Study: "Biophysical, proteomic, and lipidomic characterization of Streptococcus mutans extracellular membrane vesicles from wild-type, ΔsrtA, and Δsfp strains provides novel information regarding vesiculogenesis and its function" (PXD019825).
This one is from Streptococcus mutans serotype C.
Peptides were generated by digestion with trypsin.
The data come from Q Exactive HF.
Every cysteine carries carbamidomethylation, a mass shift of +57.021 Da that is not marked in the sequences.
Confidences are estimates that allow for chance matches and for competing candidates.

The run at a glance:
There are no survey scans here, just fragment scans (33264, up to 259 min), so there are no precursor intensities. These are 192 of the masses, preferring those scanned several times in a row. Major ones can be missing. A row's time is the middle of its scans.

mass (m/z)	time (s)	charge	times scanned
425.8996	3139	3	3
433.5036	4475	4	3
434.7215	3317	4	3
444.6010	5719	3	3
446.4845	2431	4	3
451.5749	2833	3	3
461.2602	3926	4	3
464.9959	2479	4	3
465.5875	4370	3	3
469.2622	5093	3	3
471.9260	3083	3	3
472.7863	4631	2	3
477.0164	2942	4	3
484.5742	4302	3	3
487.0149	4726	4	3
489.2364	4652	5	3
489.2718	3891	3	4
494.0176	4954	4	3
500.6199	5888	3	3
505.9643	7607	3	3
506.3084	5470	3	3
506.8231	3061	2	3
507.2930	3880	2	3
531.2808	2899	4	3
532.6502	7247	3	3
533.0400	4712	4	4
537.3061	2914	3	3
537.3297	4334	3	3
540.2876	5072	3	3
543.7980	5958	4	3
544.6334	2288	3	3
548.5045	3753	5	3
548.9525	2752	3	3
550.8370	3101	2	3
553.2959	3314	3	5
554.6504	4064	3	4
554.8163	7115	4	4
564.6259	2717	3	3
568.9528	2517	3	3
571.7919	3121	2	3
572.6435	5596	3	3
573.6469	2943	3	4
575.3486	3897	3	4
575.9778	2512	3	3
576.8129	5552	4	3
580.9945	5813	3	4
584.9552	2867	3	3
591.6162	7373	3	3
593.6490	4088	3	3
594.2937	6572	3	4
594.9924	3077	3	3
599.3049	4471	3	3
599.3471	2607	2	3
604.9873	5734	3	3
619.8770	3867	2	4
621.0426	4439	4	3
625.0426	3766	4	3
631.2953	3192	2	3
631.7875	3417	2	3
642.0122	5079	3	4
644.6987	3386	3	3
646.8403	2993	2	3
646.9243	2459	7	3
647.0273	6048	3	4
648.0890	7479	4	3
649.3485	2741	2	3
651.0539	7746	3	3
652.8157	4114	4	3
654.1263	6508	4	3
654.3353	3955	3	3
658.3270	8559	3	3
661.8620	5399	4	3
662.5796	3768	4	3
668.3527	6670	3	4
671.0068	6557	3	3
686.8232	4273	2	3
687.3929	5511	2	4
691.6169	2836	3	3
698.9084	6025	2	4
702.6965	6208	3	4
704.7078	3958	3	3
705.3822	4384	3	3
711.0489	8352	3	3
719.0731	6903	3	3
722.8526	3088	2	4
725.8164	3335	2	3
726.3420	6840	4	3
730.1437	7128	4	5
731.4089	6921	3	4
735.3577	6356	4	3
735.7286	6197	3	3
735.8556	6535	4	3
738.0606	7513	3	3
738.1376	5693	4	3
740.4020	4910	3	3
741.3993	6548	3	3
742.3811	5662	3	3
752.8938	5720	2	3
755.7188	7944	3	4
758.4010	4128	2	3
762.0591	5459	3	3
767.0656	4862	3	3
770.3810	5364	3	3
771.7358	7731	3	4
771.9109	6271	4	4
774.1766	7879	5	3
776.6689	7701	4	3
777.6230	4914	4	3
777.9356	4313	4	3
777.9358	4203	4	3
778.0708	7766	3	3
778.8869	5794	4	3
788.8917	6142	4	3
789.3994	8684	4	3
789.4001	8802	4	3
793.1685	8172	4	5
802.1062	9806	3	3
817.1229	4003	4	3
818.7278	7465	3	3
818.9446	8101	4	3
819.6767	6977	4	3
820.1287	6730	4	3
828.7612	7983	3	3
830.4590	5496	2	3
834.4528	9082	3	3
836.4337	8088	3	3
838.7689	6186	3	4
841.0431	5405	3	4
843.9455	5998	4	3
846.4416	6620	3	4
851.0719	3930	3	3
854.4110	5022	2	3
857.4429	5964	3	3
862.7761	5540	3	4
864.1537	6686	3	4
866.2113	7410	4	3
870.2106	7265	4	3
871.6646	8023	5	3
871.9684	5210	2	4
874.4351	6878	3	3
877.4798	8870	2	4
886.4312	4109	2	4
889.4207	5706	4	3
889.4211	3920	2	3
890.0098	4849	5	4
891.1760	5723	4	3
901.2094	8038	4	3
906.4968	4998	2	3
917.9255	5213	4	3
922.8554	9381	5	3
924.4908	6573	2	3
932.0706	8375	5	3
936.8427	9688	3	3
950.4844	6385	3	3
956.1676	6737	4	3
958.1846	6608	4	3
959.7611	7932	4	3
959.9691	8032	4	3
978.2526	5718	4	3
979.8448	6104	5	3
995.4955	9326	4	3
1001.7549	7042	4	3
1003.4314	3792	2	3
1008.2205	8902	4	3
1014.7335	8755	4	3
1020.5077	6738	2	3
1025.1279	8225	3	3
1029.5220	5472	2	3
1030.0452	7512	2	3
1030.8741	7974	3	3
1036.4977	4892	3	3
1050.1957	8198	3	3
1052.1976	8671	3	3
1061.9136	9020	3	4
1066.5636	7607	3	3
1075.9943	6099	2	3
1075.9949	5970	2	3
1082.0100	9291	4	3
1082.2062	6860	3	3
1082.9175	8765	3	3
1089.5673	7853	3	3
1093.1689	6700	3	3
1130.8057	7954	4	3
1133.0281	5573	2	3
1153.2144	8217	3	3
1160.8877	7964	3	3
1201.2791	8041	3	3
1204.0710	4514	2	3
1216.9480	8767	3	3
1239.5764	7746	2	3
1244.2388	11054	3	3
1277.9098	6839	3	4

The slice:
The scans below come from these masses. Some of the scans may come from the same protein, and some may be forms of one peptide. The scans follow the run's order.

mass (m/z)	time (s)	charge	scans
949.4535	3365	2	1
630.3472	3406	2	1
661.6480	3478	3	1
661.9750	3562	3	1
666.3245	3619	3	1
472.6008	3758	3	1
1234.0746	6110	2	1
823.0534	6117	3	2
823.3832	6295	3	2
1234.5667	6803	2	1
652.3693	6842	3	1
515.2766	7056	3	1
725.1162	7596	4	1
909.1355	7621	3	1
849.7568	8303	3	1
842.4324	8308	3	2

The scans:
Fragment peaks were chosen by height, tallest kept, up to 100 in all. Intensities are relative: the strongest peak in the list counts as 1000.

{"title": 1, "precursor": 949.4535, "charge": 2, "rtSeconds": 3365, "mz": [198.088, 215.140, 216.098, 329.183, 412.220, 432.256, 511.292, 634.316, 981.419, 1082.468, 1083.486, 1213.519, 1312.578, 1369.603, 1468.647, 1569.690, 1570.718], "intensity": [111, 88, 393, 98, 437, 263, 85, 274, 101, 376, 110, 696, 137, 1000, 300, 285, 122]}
What each peak is: 1369.60 y12, 1213.52 y10, 412.22 b4-H2O, 216.10 b2, 1082.47 y9, 634.32 y5, 432.26 y3, 1312.58 y11, 198.09 b2-H2O, 981.42 y8, 329.18 b3, 215.14 int(TL), 511.29 b5-H2O
Interpretation: NTLTVGVMTMTDSDKER
Assignment confidence: very strong

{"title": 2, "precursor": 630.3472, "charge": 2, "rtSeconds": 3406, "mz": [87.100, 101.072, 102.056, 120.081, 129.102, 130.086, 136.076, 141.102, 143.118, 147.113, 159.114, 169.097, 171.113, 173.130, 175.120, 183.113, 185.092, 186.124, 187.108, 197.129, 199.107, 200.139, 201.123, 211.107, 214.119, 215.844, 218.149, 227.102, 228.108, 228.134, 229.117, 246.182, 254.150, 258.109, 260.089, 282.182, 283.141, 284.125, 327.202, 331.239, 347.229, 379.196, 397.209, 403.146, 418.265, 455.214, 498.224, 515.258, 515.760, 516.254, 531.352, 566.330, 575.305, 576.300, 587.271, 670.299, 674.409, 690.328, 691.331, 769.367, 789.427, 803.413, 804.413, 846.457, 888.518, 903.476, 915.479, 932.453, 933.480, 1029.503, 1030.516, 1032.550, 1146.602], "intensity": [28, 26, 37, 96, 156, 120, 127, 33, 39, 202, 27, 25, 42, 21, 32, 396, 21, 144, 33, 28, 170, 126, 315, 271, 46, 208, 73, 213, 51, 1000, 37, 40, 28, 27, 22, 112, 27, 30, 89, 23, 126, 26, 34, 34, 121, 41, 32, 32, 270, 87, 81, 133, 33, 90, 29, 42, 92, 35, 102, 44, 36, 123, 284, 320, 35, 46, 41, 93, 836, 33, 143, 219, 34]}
What each peak is: 228.13 b2, 933.48 y9, 183.11 int(TV-H2O), 846.46 y8, 201.12 int(TV), 211.11 b2-NH3, 1032.55 y10, 147.11 y1, 129.10 y1-H2O, 186.12 int(NV-CO), 200.14 a2, 347.23 y3, 418.27 y4, 130.09 y1-NH3, 674.41 y6, 327.20 b3, 531.35 y5, 214.12 int(NV), 915.48 y9-H2O, 246.18 y2, 789.43 y7, 403.15 int(SGDE[Methyl]), 1146.60 y11, 397.21 b4-NH3, 187.11 int(VS), 159.11 int(VS-CO), 169.10 int(VS-H2O), 260.09 int(SGD), 173.13 int(TV-CO)
Interpretation: LNVSGDE[Methyl]LATVK
Assignment confidence: strong

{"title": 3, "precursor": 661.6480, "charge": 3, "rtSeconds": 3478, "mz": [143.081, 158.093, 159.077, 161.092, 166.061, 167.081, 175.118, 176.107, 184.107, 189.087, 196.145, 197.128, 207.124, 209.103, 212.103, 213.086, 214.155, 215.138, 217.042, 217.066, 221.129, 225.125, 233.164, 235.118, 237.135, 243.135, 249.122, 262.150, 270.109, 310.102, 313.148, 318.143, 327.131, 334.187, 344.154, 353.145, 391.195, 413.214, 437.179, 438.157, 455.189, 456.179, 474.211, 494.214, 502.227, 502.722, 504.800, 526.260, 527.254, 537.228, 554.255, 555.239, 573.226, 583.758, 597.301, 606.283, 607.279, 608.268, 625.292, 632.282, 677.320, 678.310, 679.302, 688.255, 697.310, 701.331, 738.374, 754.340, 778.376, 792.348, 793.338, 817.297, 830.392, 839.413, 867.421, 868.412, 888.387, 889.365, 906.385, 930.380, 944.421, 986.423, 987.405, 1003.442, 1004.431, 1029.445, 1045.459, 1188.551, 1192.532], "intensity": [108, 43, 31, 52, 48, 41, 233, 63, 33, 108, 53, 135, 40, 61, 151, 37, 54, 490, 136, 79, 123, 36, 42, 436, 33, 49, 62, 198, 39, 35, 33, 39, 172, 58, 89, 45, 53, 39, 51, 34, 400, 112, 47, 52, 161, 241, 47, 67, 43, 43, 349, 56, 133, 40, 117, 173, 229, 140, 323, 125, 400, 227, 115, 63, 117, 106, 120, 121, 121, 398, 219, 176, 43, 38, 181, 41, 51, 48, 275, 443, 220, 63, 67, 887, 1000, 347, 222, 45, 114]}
What each peak is: 1003.44 y9, 215.14 a2, 455.19 int(PDGGQ), 677.32 y6, 792.35 y7, 554.26 int(PDGGQV), 906.39 y8, 175.12 y1, 262.15 y2, 867.42 b9, 606.28 y5, 327.13 int(PND), 502.23 y9 2+, 778.38 b8-H2O, 697.31 b7, 679.30 b7-H2O, 986.42 y9-NH3, 391.20 y3, 888.39 y8-H2O, 243.14 b2, 889.37 y8-NH3, 158.09 y1-NH3, 270.11 int(PDG), 225.13 b2-H2O
Interpretation: EIPDGGQVAIPNDATNESR
Assignment confidence: strong

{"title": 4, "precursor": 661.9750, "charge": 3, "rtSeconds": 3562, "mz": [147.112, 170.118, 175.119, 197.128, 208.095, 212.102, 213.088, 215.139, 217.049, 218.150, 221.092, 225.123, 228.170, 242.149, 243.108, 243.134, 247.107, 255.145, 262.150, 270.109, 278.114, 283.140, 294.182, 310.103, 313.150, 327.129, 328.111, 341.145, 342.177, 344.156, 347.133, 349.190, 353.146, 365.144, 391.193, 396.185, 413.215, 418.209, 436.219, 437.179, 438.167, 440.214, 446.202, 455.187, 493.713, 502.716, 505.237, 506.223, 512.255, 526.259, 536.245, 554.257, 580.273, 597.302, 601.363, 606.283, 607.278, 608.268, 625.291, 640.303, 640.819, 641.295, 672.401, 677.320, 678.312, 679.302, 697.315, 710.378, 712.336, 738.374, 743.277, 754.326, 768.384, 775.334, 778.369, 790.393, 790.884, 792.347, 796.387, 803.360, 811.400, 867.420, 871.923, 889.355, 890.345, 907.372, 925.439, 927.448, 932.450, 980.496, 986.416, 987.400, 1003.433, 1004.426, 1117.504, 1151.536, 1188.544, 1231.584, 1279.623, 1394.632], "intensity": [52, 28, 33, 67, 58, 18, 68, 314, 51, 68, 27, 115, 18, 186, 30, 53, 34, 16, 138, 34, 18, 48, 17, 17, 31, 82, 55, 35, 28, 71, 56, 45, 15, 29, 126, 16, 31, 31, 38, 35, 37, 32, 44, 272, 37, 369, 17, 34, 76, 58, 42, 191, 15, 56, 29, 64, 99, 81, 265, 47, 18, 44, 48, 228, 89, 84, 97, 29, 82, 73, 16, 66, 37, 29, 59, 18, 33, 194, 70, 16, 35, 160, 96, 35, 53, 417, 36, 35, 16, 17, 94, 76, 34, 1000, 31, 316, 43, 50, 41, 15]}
Compared with scan 3, this peptide measures about 0.98 Da heavier. Recurring here: that scan's b7, b9, y1, y2, y3, y5, y6 and y7. Shifted by that mass, divided by the ion's charge: that scan's y8 to 907.37, y9 to 1004.43, y9 2+ to 502.72.
What each peak is: 1004.43 y9, 907.37 y8, 502.72 y9 2+, 215.14 a2, 455.19 int(PDGGQ), 677.32 y6, 792.35 y7, 554.26 int(PDGGQV), 867.42 b9, 262.15 y2, 391.19 y3, 225.12 b2-H2O, 697.32 b7, 986.42 y9-H2O, 679.30 b7-H2O, 327.13 int(PDGG), 987.40 y9-NH3, 796.39 b8, 213.09 int(PD), 606.28 y5, 778.37 b8-H2O, 328.11 int(PN[Deamidated]D), 243.13 b2, 890.35 y8-NH3, 1188.54 y11, 493.71 y9-H2O 2+, 768.38 a8, 889.36 y8-H2O, 270.11 int(PDG), 175.12 y1, 1117.50 y10, 243.11 int(GGQ), 342.18 int(GGQV), 505.24 y4, 980.50 b10
Interpretation: EIPDGGQVAIPN[Deamidated]DATNESR
Assignment confidence: very strong

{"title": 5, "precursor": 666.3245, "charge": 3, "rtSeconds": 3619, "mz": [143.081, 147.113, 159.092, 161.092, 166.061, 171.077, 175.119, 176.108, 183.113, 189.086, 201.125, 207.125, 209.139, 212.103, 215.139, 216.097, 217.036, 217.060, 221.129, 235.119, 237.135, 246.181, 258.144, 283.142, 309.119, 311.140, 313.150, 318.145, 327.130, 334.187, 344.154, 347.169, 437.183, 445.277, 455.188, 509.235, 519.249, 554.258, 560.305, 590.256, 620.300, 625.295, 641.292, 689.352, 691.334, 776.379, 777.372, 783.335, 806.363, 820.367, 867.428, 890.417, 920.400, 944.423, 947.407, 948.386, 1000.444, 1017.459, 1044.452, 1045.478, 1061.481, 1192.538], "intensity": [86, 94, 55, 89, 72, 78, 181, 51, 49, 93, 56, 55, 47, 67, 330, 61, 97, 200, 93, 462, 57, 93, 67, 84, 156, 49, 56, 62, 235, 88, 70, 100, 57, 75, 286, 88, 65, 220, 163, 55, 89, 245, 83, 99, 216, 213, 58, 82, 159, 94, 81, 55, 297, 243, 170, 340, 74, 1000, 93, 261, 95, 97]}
What each peak is: 1017.46 y9, 215.14 a2, 920.40 y8, 455.19 int(PDGGQ), 327.13 int(PND), 554.26 int(PDGGQV), 691.33 y6, 175.12 y1, 806.36 y7, 620.30 y5, 509.24 y9 2+, 867.43 b9, 1000.44 y9-NH3, 519.25 y4
Interpretation: EIPDGGQVAIPNDATNE[Methyl]SR
Assignment confidence: weak

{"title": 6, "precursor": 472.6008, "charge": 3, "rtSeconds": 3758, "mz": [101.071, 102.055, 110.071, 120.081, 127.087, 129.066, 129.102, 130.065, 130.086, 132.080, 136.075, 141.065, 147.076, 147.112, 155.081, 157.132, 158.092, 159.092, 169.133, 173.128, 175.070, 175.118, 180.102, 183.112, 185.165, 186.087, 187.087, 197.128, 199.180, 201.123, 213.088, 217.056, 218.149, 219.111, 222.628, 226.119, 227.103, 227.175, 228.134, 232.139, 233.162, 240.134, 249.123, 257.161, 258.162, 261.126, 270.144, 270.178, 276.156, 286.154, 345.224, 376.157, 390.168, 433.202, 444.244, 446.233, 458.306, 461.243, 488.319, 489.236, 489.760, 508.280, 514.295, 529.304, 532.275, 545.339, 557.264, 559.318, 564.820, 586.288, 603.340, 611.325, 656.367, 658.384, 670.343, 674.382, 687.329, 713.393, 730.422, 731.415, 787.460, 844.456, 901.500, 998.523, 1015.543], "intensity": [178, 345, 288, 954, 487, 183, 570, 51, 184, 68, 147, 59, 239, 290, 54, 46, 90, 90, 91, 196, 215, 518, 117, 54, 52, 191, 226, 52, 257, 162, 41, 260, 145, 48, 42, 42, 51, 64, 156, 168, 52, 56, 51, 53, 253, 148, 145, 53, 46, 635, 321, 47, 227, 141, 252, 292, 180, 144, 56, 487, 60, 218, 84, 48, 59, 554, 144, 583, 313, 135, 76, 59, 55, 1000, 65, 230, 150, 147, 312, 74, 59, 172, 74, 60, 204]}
What each peak is: 129.10 y1-H2O, 102.06 imm E, 564.82 y9 2+, 147.11 y1, 147.08 a2, 674.38 y5, 508.28 y8 2+, 175.07 b2, 1015.54 y8, 130.09 y1-NH3, 270.14 b3-H2O, 901.50 y7, 998.52 y8-NH3, 787.46 y6, 656.37 y5-H2O, 276.16 y2
Interpretation: SSLLNNLLREEK
Assignment confidence: weak
Close rivals: SSLLNNLIREEK (weak)
Mass alone cannot separate the I and L versions.

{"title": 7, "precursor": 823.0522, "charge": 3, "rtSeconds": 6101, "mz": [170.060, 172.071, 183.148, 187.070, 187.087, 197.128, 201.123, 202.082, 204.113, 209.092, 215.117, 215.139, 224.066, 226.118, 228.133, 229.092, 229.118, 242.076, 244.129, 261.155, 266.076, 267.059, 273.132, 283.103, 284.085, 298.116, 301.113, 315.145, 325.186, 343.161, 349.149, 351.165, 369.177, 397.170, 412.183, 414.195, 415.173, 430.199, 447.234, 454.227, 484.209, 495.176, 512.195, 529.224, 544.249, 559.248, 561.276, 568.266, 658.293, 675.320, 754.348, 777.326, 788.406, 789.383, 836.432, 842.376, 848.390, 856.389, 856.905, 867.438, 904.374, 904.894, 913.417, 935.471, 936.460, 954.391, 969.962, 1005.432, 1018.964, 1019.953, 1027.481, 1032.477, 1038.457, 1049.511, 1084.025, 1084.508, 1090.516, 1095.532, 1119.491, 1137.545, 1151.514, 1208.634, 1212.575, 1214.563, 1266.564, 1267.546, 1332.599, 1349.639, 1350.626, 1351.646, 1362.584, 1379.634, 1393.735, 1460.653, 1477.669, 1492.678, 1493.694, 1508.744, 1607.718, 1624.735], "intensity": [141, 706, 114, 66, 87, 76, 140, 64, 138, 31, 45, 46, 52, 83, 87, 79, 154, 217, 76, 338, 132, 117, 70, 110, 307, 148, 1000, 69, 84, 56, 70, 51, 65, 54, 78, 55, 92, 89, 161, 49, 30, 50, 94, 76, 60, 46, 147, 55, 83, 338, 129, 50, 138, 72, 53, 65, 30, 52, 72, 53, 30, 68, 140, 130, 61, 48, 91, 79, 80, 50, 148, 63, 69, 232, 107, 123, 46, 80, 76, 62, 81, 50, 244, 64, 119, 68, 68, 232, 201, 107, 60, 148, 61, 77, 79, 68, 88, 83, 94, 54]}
What each peak is: 301.11 b3, 172.07 b2, 261.16 y2, 675.32 y5, 284.09 b3-NH3, 1212.58 y9, 1349.64 y10, 1049.51 y8, 447.23 y3, 229.12 int(ID), 1027.48 y16 2+, 561.28 y4, 913.42 y14 2+, 201.12 int(ID-CO), 788.41 y6, 935.47 y7, 283.10 b3-H2O, 1084.03 y17 2+, 512.20 b5-NH3, 1607.72 y12-NH3, 415.17 int(HYN), 969.96 y15 2+, 228.13 int(IN), 658.29 y5-NH3, 1018.96 y16-NH3 2+, 229.09 int(NN), 1460.65 y11-NH3, 244.13 y2-NH3, 529.22 b5, 349.15 int(NSF), 1332.60 y10-NH3, 187.07 int(GE), 202.08 int(NS), 1032.48 y8-NH3, 544.25 y4-NH3, 343.16 int(DIN), 414.20 b4, 397.17 b4-NH3, 856.39 y13 2+
Interpretation: NGEIDINSFQHYNFLNNWNK
Assignment confidence: very strong

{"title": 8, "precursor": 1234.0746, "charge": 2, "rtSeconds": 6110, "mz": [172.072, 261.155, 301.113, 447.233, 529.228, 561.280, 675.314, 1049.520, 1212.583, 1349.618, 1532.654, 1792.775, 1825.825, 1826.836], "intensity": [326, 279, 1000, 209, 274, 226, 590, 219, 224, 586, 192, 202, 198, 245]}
Same neutral mass as scan 7, in a different charge state and at about the same time. The peaks in common include that scan's b5, y2, y3, y4, y5, y8, y9 and y10.
What each peak is: 301.11 b3, 675.31 y5, 1349.62 y10, 172.07 b2, 261.16 y2, 529.23 b5, 1826.84 y14 13C, 561.28 y4, 1212.58 y9, 1049.52 y8, 447.23 y3, 1825.83 y14, 1532.65 b13
Interpretation: NGEIDINSFQHYNFLNNWNK
Assignment confidence: very strong

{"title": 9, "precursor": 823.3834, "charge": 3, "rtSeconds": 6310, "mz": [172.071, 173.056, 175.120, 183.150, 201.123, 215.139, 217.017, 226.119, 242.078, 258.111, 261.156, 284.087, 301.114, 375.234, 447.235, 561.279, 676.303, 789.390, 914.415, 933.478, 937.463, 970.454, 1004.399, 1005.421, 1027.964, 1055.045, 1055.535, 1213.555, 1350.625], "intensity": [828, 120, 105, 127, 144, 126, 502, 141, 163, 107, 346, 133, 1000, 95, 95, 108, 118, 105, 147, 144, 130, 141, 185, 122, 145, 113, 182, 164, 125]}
Relative to scan 7, the neutral mass is about 0.99 Da heavier. Shared peaks include that scan's b2, b3, y2, y3 and y4. Moved by the same mass, divided by the ion's charge: that scan's y5 to 676.30, y6 to 789.39, y9 to 1213.56, y10 to 1350.63, y15 2+ to 970.45.
What each peak is: 301.11 b3, 172.07 b2, 261.16 y2, 1213.56 y9, 1027.96 y16 2+, 970.45 y15 2+, 284.09 b3-NH3, 1350.63 y10, 676.30 y5, 561.28 y4, 789.39 y6, 447.24 y3
Interpretation: NGEIDINSFQHYNFLN[Deamidated]NWNK
Assignment confidence: strong
Close rivals: NGEIDINSFQHYNFLNN[Deamidated]WNK (very weak)
The site of the modification is ambiguous.

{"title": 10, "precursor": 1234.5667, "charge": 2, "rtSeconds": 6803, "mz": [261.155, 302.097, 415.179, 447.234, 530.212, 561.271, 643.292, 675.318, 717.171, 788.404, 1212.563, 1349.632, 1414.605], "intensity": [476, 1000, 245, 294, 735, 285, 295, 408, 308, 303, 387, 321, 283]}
Same neutral mass as scan 9, in a different charge state, but 8 min later. A modification may sit on another residue here, which would move the fragments between the two sites. Recurring here: that scan's y2, y3 and y4.
What each peak is: 302.10 b3, 530.21 b5, 261.16 y2, 675.32 y5, 1212.56 y9, 1349.63 y10, 788.40 y6, 643.29 b6, 447.23 y3, 561.27 y4, 415.18 b4
Interpretation: N[Deamidated]GEIDINSFQHYNFLNNWNK
Assignment confidence: very strong

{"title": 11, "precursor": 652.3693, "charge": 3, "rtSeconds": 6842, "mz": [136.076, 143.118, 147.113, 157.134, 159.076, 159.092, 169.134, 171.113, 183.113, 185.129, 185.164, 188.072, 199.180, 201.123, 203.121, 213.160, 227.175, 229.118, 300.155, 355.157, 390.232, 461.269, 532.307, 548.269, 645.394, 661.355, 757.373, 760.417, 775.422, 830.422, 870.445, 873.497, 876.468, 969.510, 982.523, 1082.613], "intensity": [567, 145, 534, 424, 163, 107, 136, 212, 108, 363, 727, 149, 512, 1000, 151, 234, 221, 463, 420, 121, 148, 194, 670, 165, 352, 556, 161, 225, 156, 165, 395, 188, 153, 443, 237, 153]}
What each peak is: 661.36 y6, 147.11 y1, 969.51 b9, 870.45 b8, 760.42 y7, 873.50 y8, 548.27 y5, 757.37 b7, 1082.61 b10, 183.11 b2-NH3
Interpretation: KALEEADLVLLVLNSAEK
Assignment confidence: strong
Probably mixed in: DIALLLSEKVSHQDILDAIAASGVK, 4+, precursor 652.37. Ions: 229.12 b2, 300.16 b3, 390.23 y4, 461.27 y5, 532.31 y6, 645.39 y7

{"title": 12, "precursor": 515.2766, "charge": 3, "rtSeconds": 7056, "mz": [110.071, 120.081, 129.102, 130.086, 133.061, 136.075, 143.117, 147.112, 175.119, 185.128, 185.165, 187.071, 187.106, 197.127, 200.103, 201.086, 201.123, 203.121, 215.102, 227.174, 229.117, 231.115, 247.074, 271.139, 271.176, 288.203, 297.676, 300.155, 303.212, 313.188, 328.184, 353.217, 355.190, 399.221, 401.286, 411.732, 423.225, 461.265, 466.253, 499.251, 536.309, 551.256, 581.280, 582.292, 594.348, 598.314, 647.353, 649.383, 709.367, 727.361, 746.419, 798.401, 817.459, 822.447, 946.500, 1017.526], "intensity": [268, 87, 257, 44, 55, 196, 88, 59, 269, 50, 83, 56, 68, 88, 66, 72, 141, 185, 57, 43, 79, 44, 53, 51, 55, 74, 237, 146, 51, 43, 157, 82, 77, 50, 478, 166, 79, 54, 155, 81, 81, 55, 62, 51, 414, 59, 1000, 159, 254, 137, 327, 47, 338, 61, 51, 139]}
What each peak is: 647.35 y5, 401.29 y3, 817.46 y7, 746.42 y6, 175.12 y1, 203.12 int(VM-CO), 328.18 b3, 300.16 int(DLA), 201.12 int(DL-CO), 1017.53 y9, 727.36 b7, 229.12 int(DL), 288.20 y2, 201.09 int(AE), 187.11 a2, 200.10 int(AQ), 598.31 b6, 215.10 b2, 271.18 y2-NH3, 247.07 int(MD), 946.50 y8, 271.14 int(AQA), 185.13 int(LA), 399.22 b4, 798.40 b8, 231.12 int(VM), 227.17 int(LI), 313.19 int(LAQ)
Interpretation: VDLAQAEAVMDLIR
Assignment confidence: very strong

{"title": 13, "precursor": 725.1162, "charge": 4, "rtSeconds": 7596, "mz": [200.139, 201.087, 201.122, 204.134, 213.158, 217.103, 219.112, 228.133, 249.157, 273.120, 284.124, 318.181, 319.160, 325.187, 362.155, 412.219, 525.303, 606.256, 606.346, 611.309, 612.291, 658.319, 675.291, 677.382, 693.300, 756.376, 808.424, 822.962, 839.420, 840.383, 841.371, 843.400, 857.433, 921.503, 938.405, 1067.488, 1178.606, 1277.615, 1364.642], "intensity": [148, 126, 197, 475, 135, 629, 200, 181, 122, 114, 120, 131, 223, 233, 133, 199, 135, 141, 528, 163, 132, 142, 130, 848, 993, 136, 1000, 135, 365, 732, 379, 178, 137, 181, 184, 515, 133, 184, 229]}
What each peak is: 693.30 y7, 840.38 y8, 1067.49 y10, 204.13 y2, 839.42 b8-H2O, 325.19 int(PIN), 1364.64 y13, 319.16 y3, 412.22 int(SPIN), 1277.62 y12, 857.43 b8, 756.38 b7, 675.29 y7-H2O
Interpretation: ENKGDLVTVAETYISPINLFSGTEN[Deamidated]GK
Assignment confidence: strong

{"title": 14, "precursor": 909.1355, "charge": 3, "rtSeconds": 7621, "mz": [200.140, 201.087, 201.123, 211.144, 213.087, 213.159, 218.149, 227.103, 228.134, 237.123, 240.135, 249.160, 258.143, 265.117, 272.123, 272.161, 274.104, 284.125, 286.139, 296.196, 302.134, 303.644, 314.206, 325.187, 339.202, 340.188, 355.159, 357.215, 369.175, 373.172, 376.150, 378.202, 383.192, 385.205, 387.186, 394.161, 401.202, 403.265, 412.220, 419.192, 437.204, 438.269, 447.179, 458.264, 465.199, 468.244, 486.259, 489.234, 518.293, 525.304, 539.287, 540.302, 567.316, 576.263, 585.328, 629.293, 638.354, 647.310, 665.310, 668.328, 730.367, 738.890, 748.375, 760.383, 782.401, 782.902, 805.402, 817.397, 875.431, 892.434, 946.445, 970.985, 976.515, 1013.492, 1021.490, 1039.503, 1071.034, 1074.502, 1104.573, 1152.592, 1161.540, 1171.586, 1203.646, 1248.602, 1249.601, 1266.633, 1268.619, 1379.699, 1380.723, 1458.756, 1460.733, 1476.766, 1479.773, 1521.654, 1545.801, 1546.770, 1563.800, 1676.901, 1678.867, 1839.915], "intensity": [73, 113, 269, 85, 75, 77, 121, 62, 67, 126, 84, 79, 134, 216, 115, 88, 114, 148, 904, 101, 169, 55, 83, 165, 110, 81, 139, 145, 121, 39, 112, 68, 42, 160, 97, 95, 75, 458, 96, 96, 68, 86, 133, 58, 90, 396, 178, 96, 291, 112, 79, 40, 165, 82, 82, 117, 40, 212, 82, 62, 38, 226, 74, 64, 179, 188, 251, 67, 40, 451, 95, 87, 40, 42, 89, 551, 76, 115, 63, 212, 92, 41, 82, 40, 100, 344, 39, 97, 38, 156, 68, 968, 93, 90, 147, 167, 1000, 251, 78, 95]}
What each peak is: 1563.80 y15, 1476.77 y14, 286.14 b3, 1039.50 y10, 403.27 y4, 892.43 y9, 468.24 b5-H2O, 1266.63 y12, 518.29 y5, 201.12 y2-NH3, 805.40 y8, 1676.90 y16, 738.89 y14 2+, 265.12 int(TY), 1152.59 y11, 782.90 y15 2+ 13C, 782.40 y15 2+, 486.26 b5, 302.13 int(AET), 1546.77 y15-NH3, 325.19 int(PIN), 567.32 b6-H2O, 385.21 b4, 1458.76 y14-H2O, 284.13 int(AET-H2O), 1545.80 y15-H2O, 357.22 a4, 258.14 a3, 237.12 int(TY-CO), 218.15 y2, 201.09 int(AE), 376.15 int(ETY-H2O), 296.20 int(LVT-H2O), 1249.60 y12-NH3, 1379.70 y13, 412.22 int(SPIN), 394.16 int(ETY), 1839.92 y17, 465.20 int(AETY), 1021.49 y10-H2O, 272.16 int(TVA), 970.99 y18 2+, 438.27 int(PINL), 211.14 int(PI), 314.21 int(LVT), 585.33 b6, 213.16 int(LV), 1071.03 y20 2+, 401.20 int(TVAE), 748.38 y7, 200.14 y2-H2O, 378.20 int(TYI), 228.13 int(IN), 1248.60 y12-H2O, 638.35 b7-H2O, 730.37 y7-H2O
Interpretation: GDLVTVAETYISPINLFSGTEN[Deamidated]GKAK
Assignment confidence: very strong

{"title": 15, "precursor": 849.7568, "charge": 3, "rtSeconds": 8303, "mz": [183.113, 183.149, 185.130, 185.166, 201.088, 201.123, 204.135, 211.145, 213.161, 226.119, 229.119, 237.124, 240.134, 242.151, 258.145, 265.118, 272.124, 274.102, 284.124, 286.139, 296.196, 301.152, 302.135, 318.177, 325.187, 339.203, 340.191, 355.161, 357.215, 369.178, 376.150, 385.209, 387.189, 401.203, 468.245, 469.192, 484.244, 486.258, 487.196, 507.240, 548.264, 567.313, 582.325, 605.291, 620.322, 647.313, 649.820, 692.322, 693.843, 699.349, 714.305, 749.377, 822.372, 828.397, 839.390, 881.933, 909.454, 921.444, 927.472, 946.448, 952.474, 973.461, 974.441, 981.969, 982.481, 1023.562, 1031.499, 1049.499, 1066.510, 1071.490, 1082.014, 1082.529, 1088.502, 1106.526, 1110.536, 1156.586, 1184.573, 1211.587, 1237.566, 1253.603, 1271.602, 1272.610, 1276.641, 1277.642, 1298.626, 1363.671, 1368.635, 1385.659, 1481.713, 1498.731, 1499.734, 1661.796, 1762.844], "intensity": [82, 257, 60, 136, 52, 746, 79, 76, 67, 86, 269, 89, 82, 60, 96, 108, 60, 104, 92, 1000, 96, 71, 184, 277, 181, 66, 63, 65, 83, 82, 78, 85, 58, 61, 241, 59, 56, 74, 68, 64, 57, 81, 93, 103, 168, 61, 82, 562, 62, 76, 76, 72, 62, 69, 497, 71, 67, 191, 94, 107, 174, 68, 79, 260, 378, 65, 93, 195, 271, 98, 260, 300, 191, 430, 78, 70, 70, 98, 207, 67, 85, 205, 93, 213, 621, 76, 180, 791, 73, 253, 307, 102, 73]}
What each peak is: no assignments
Interpretation: no peptide assigned

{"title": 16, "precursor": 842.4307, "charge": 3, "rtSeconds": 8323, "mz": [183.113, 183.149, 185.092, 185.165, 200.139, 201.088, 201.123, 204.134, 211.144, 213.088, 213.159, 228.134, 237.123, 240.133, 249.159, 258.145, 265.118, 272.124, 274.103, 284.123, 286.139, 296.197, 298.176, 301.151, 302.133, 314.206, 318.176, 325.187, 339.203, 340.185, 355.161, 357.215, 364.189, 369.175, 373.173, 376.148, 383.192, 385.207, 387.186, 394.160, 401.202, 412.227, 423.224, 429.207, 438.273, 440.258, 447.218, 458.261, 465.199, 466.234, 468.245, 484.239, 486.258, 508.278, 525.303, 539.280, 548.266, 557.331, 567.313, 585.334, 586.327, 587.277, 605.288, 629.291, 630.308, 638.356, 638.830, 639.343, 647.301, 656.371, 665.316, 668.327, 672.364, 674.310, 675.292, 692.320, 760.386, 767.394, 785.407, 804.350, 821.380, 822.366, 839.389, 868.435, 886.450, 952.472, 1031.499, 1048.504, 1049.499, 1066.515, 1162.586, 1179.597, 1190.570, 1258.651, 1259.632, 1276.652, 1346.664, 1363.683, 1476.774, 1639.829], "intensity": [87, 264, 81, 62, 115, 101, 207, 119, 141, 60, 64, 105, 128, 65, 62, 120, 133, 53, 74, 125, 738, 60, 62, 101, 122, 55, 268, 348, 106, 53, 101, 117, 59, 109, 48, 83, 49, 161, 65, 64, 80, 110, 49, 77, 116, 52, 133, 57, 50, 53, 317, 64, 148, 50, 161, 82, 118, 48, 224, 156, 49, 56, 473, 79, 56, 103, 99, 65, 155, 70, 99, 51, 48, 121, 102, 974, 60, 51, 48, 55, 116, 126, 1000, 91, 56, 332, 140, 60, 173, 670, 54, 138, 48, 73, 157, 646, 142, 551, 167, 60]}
Relative to scan 14, this peptide measures about 200.11 Da lighter. Shared peaks include scan 14's b3, b4 and b5. Shifted by that mass: scan 14's y5 to 318.18 (y3 here), y7 to 548.27 (y5 here), y8 to 605.29 (y6 here), y9 to 692.32 (y7 here), y10 to 839.39 (y8 here).
What each peak is: 839.39 y8, 692.32 y7, 286.14 b3, 1066.52 y10, 1276.65 y12, 1363.68 y13, 605.29 y6, 325.19 int(PIN), 952.47 y9, 468.25 b5-H2O, 318.18 y3, 183.15 int(PI-CO), 567.31 b6-H2O, 201.12 int(VT), 1476.77 y14, 385.21 b4, 1259.63 y12-NH3, 585.33 int(PINLF), 486.26 b5, 211.14 int(PI), 1031.50 b10-H2O, 1179.60 y11, 447.22 y4, 265.12 int(TY), 237.12 int(TY-CO), 822.37 y8-NH3, 284.12 int(AET-H2O), 302.13 int(AET), 674.31 y7-H2O, 258.15 a3, 204.13 y2, 548.27 y5, 357.22 a4, 438.27 int(PINL), 821.38 y8-H2O, 200.14 int(IN-CO), 228.13 int(IN), 638.36 b7-H2O, 675.29 y7-NH3, 201.09 int(AE), 301.15 y3-NH3, 638.83 y12 2+, 868.44 b9-H2O, 183.11 int(VT-H2O), 376.15 int(ETY-H2O), 185.09 int(SP), 401.20 int(TVAE), 429.21 y4-H2O, 1258.65 y12-H2O, 394.16 int(ETY), 213.16 int(LV), 185.17 int(LV-CO), 298.18 int(ISP), 1048.50 y10-H2O, 296.20 int(LVT-H2O), 1639.83 y15, 458.26 a5, 587.28 y6-H2O, 886.45 b9, 314.21 int(LVT), 1162.59 b11, 767.39 b8-H2O, 465.20 int(AETY), 785.41 b8
Interpretation: GDLVTVAETYISPINLFSGTENGK
Assignment confidence: very strong

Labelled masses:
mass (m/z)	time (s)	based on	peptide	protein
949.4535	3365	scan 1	NTLTVGVMTMTDSDKER	Lipoprotein (A0AAX1K2N1)
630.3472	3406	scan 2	LNVSGDE[Methyl]LATVK	Lipoprotein (A0AAX1K2N1)
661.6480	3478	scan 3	EIPDGGQVAIPNDATNESR	Lipoprotein (A0AAX1K2N1)
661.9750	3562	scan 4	EIPDGGQVAIPN[Deamidated]DATNESR	Lipoprotein (A0AAX1K2N1)
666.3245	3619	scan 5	EIPDGGQVAIPNDATNE[Methyl]SR (only a guess)	Lipoprotein (A0AAX1K2N1), if the peptide is right
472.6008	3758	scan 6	SSLLNNLLREEK (I or L uncertain)	mnmE
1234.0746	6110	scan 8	NGEIDINSFQHYNFLNNWNK	Lipoprotein (A0AAX1K2N1)
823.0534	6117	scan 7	NGEIDINSFQHYNFLNNWNK	Lipoprotein (A0AAX1K2N1)
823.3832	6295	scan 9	NGEIDINSFQHYNFLN[Deamidated]NWNK (site uncertain)	Lipoprotein (A0AAX1K2N1)
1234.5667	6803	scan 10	N[Deamidated]GEIDINSFQHYNFLNNWNK	Lipoprotein (A0AAX1K2N1)
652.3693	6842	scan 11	KALEEADLVLLVLNSAEK	mnmE
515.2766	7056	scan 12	VDLAQAEAVMDLIR	mnmE
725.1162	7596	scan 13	ENKGDLVTVAETYISPINLFSGTEN[Deamidated]GK	Lipoprotein (A0AAX1K2N1)
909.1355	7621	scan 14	GDLVTVAETYISPINLFSGTEN[Deamidated]GKAK	Lipoprotein (A0AAX1K2N1)
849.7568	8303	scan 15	unassigned	-
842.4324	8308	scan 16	GDLVTVAETYISPINLFSGTENGK	Lipoprotein (A0AAX1K2N1)

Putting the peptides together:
- Scans 1, 2, 3, 4, 7, 8, 9, 10, 13, 14 and 16: 7 peptides of Lipoprotein (IGS65_008920, A0AAX1K2N1). These scans cover residues 30-46, 78-126, 132-150 and 163-174 of its 280 residues. Scan 5 may belong here too.
- Scans 6, 11 and 12: 3 peptides of tRNA modification GTPase MnmE (mnmE, Q8DTT8). These scans cover residues 125-138, 235-246 and 296-313 of its 455 residues.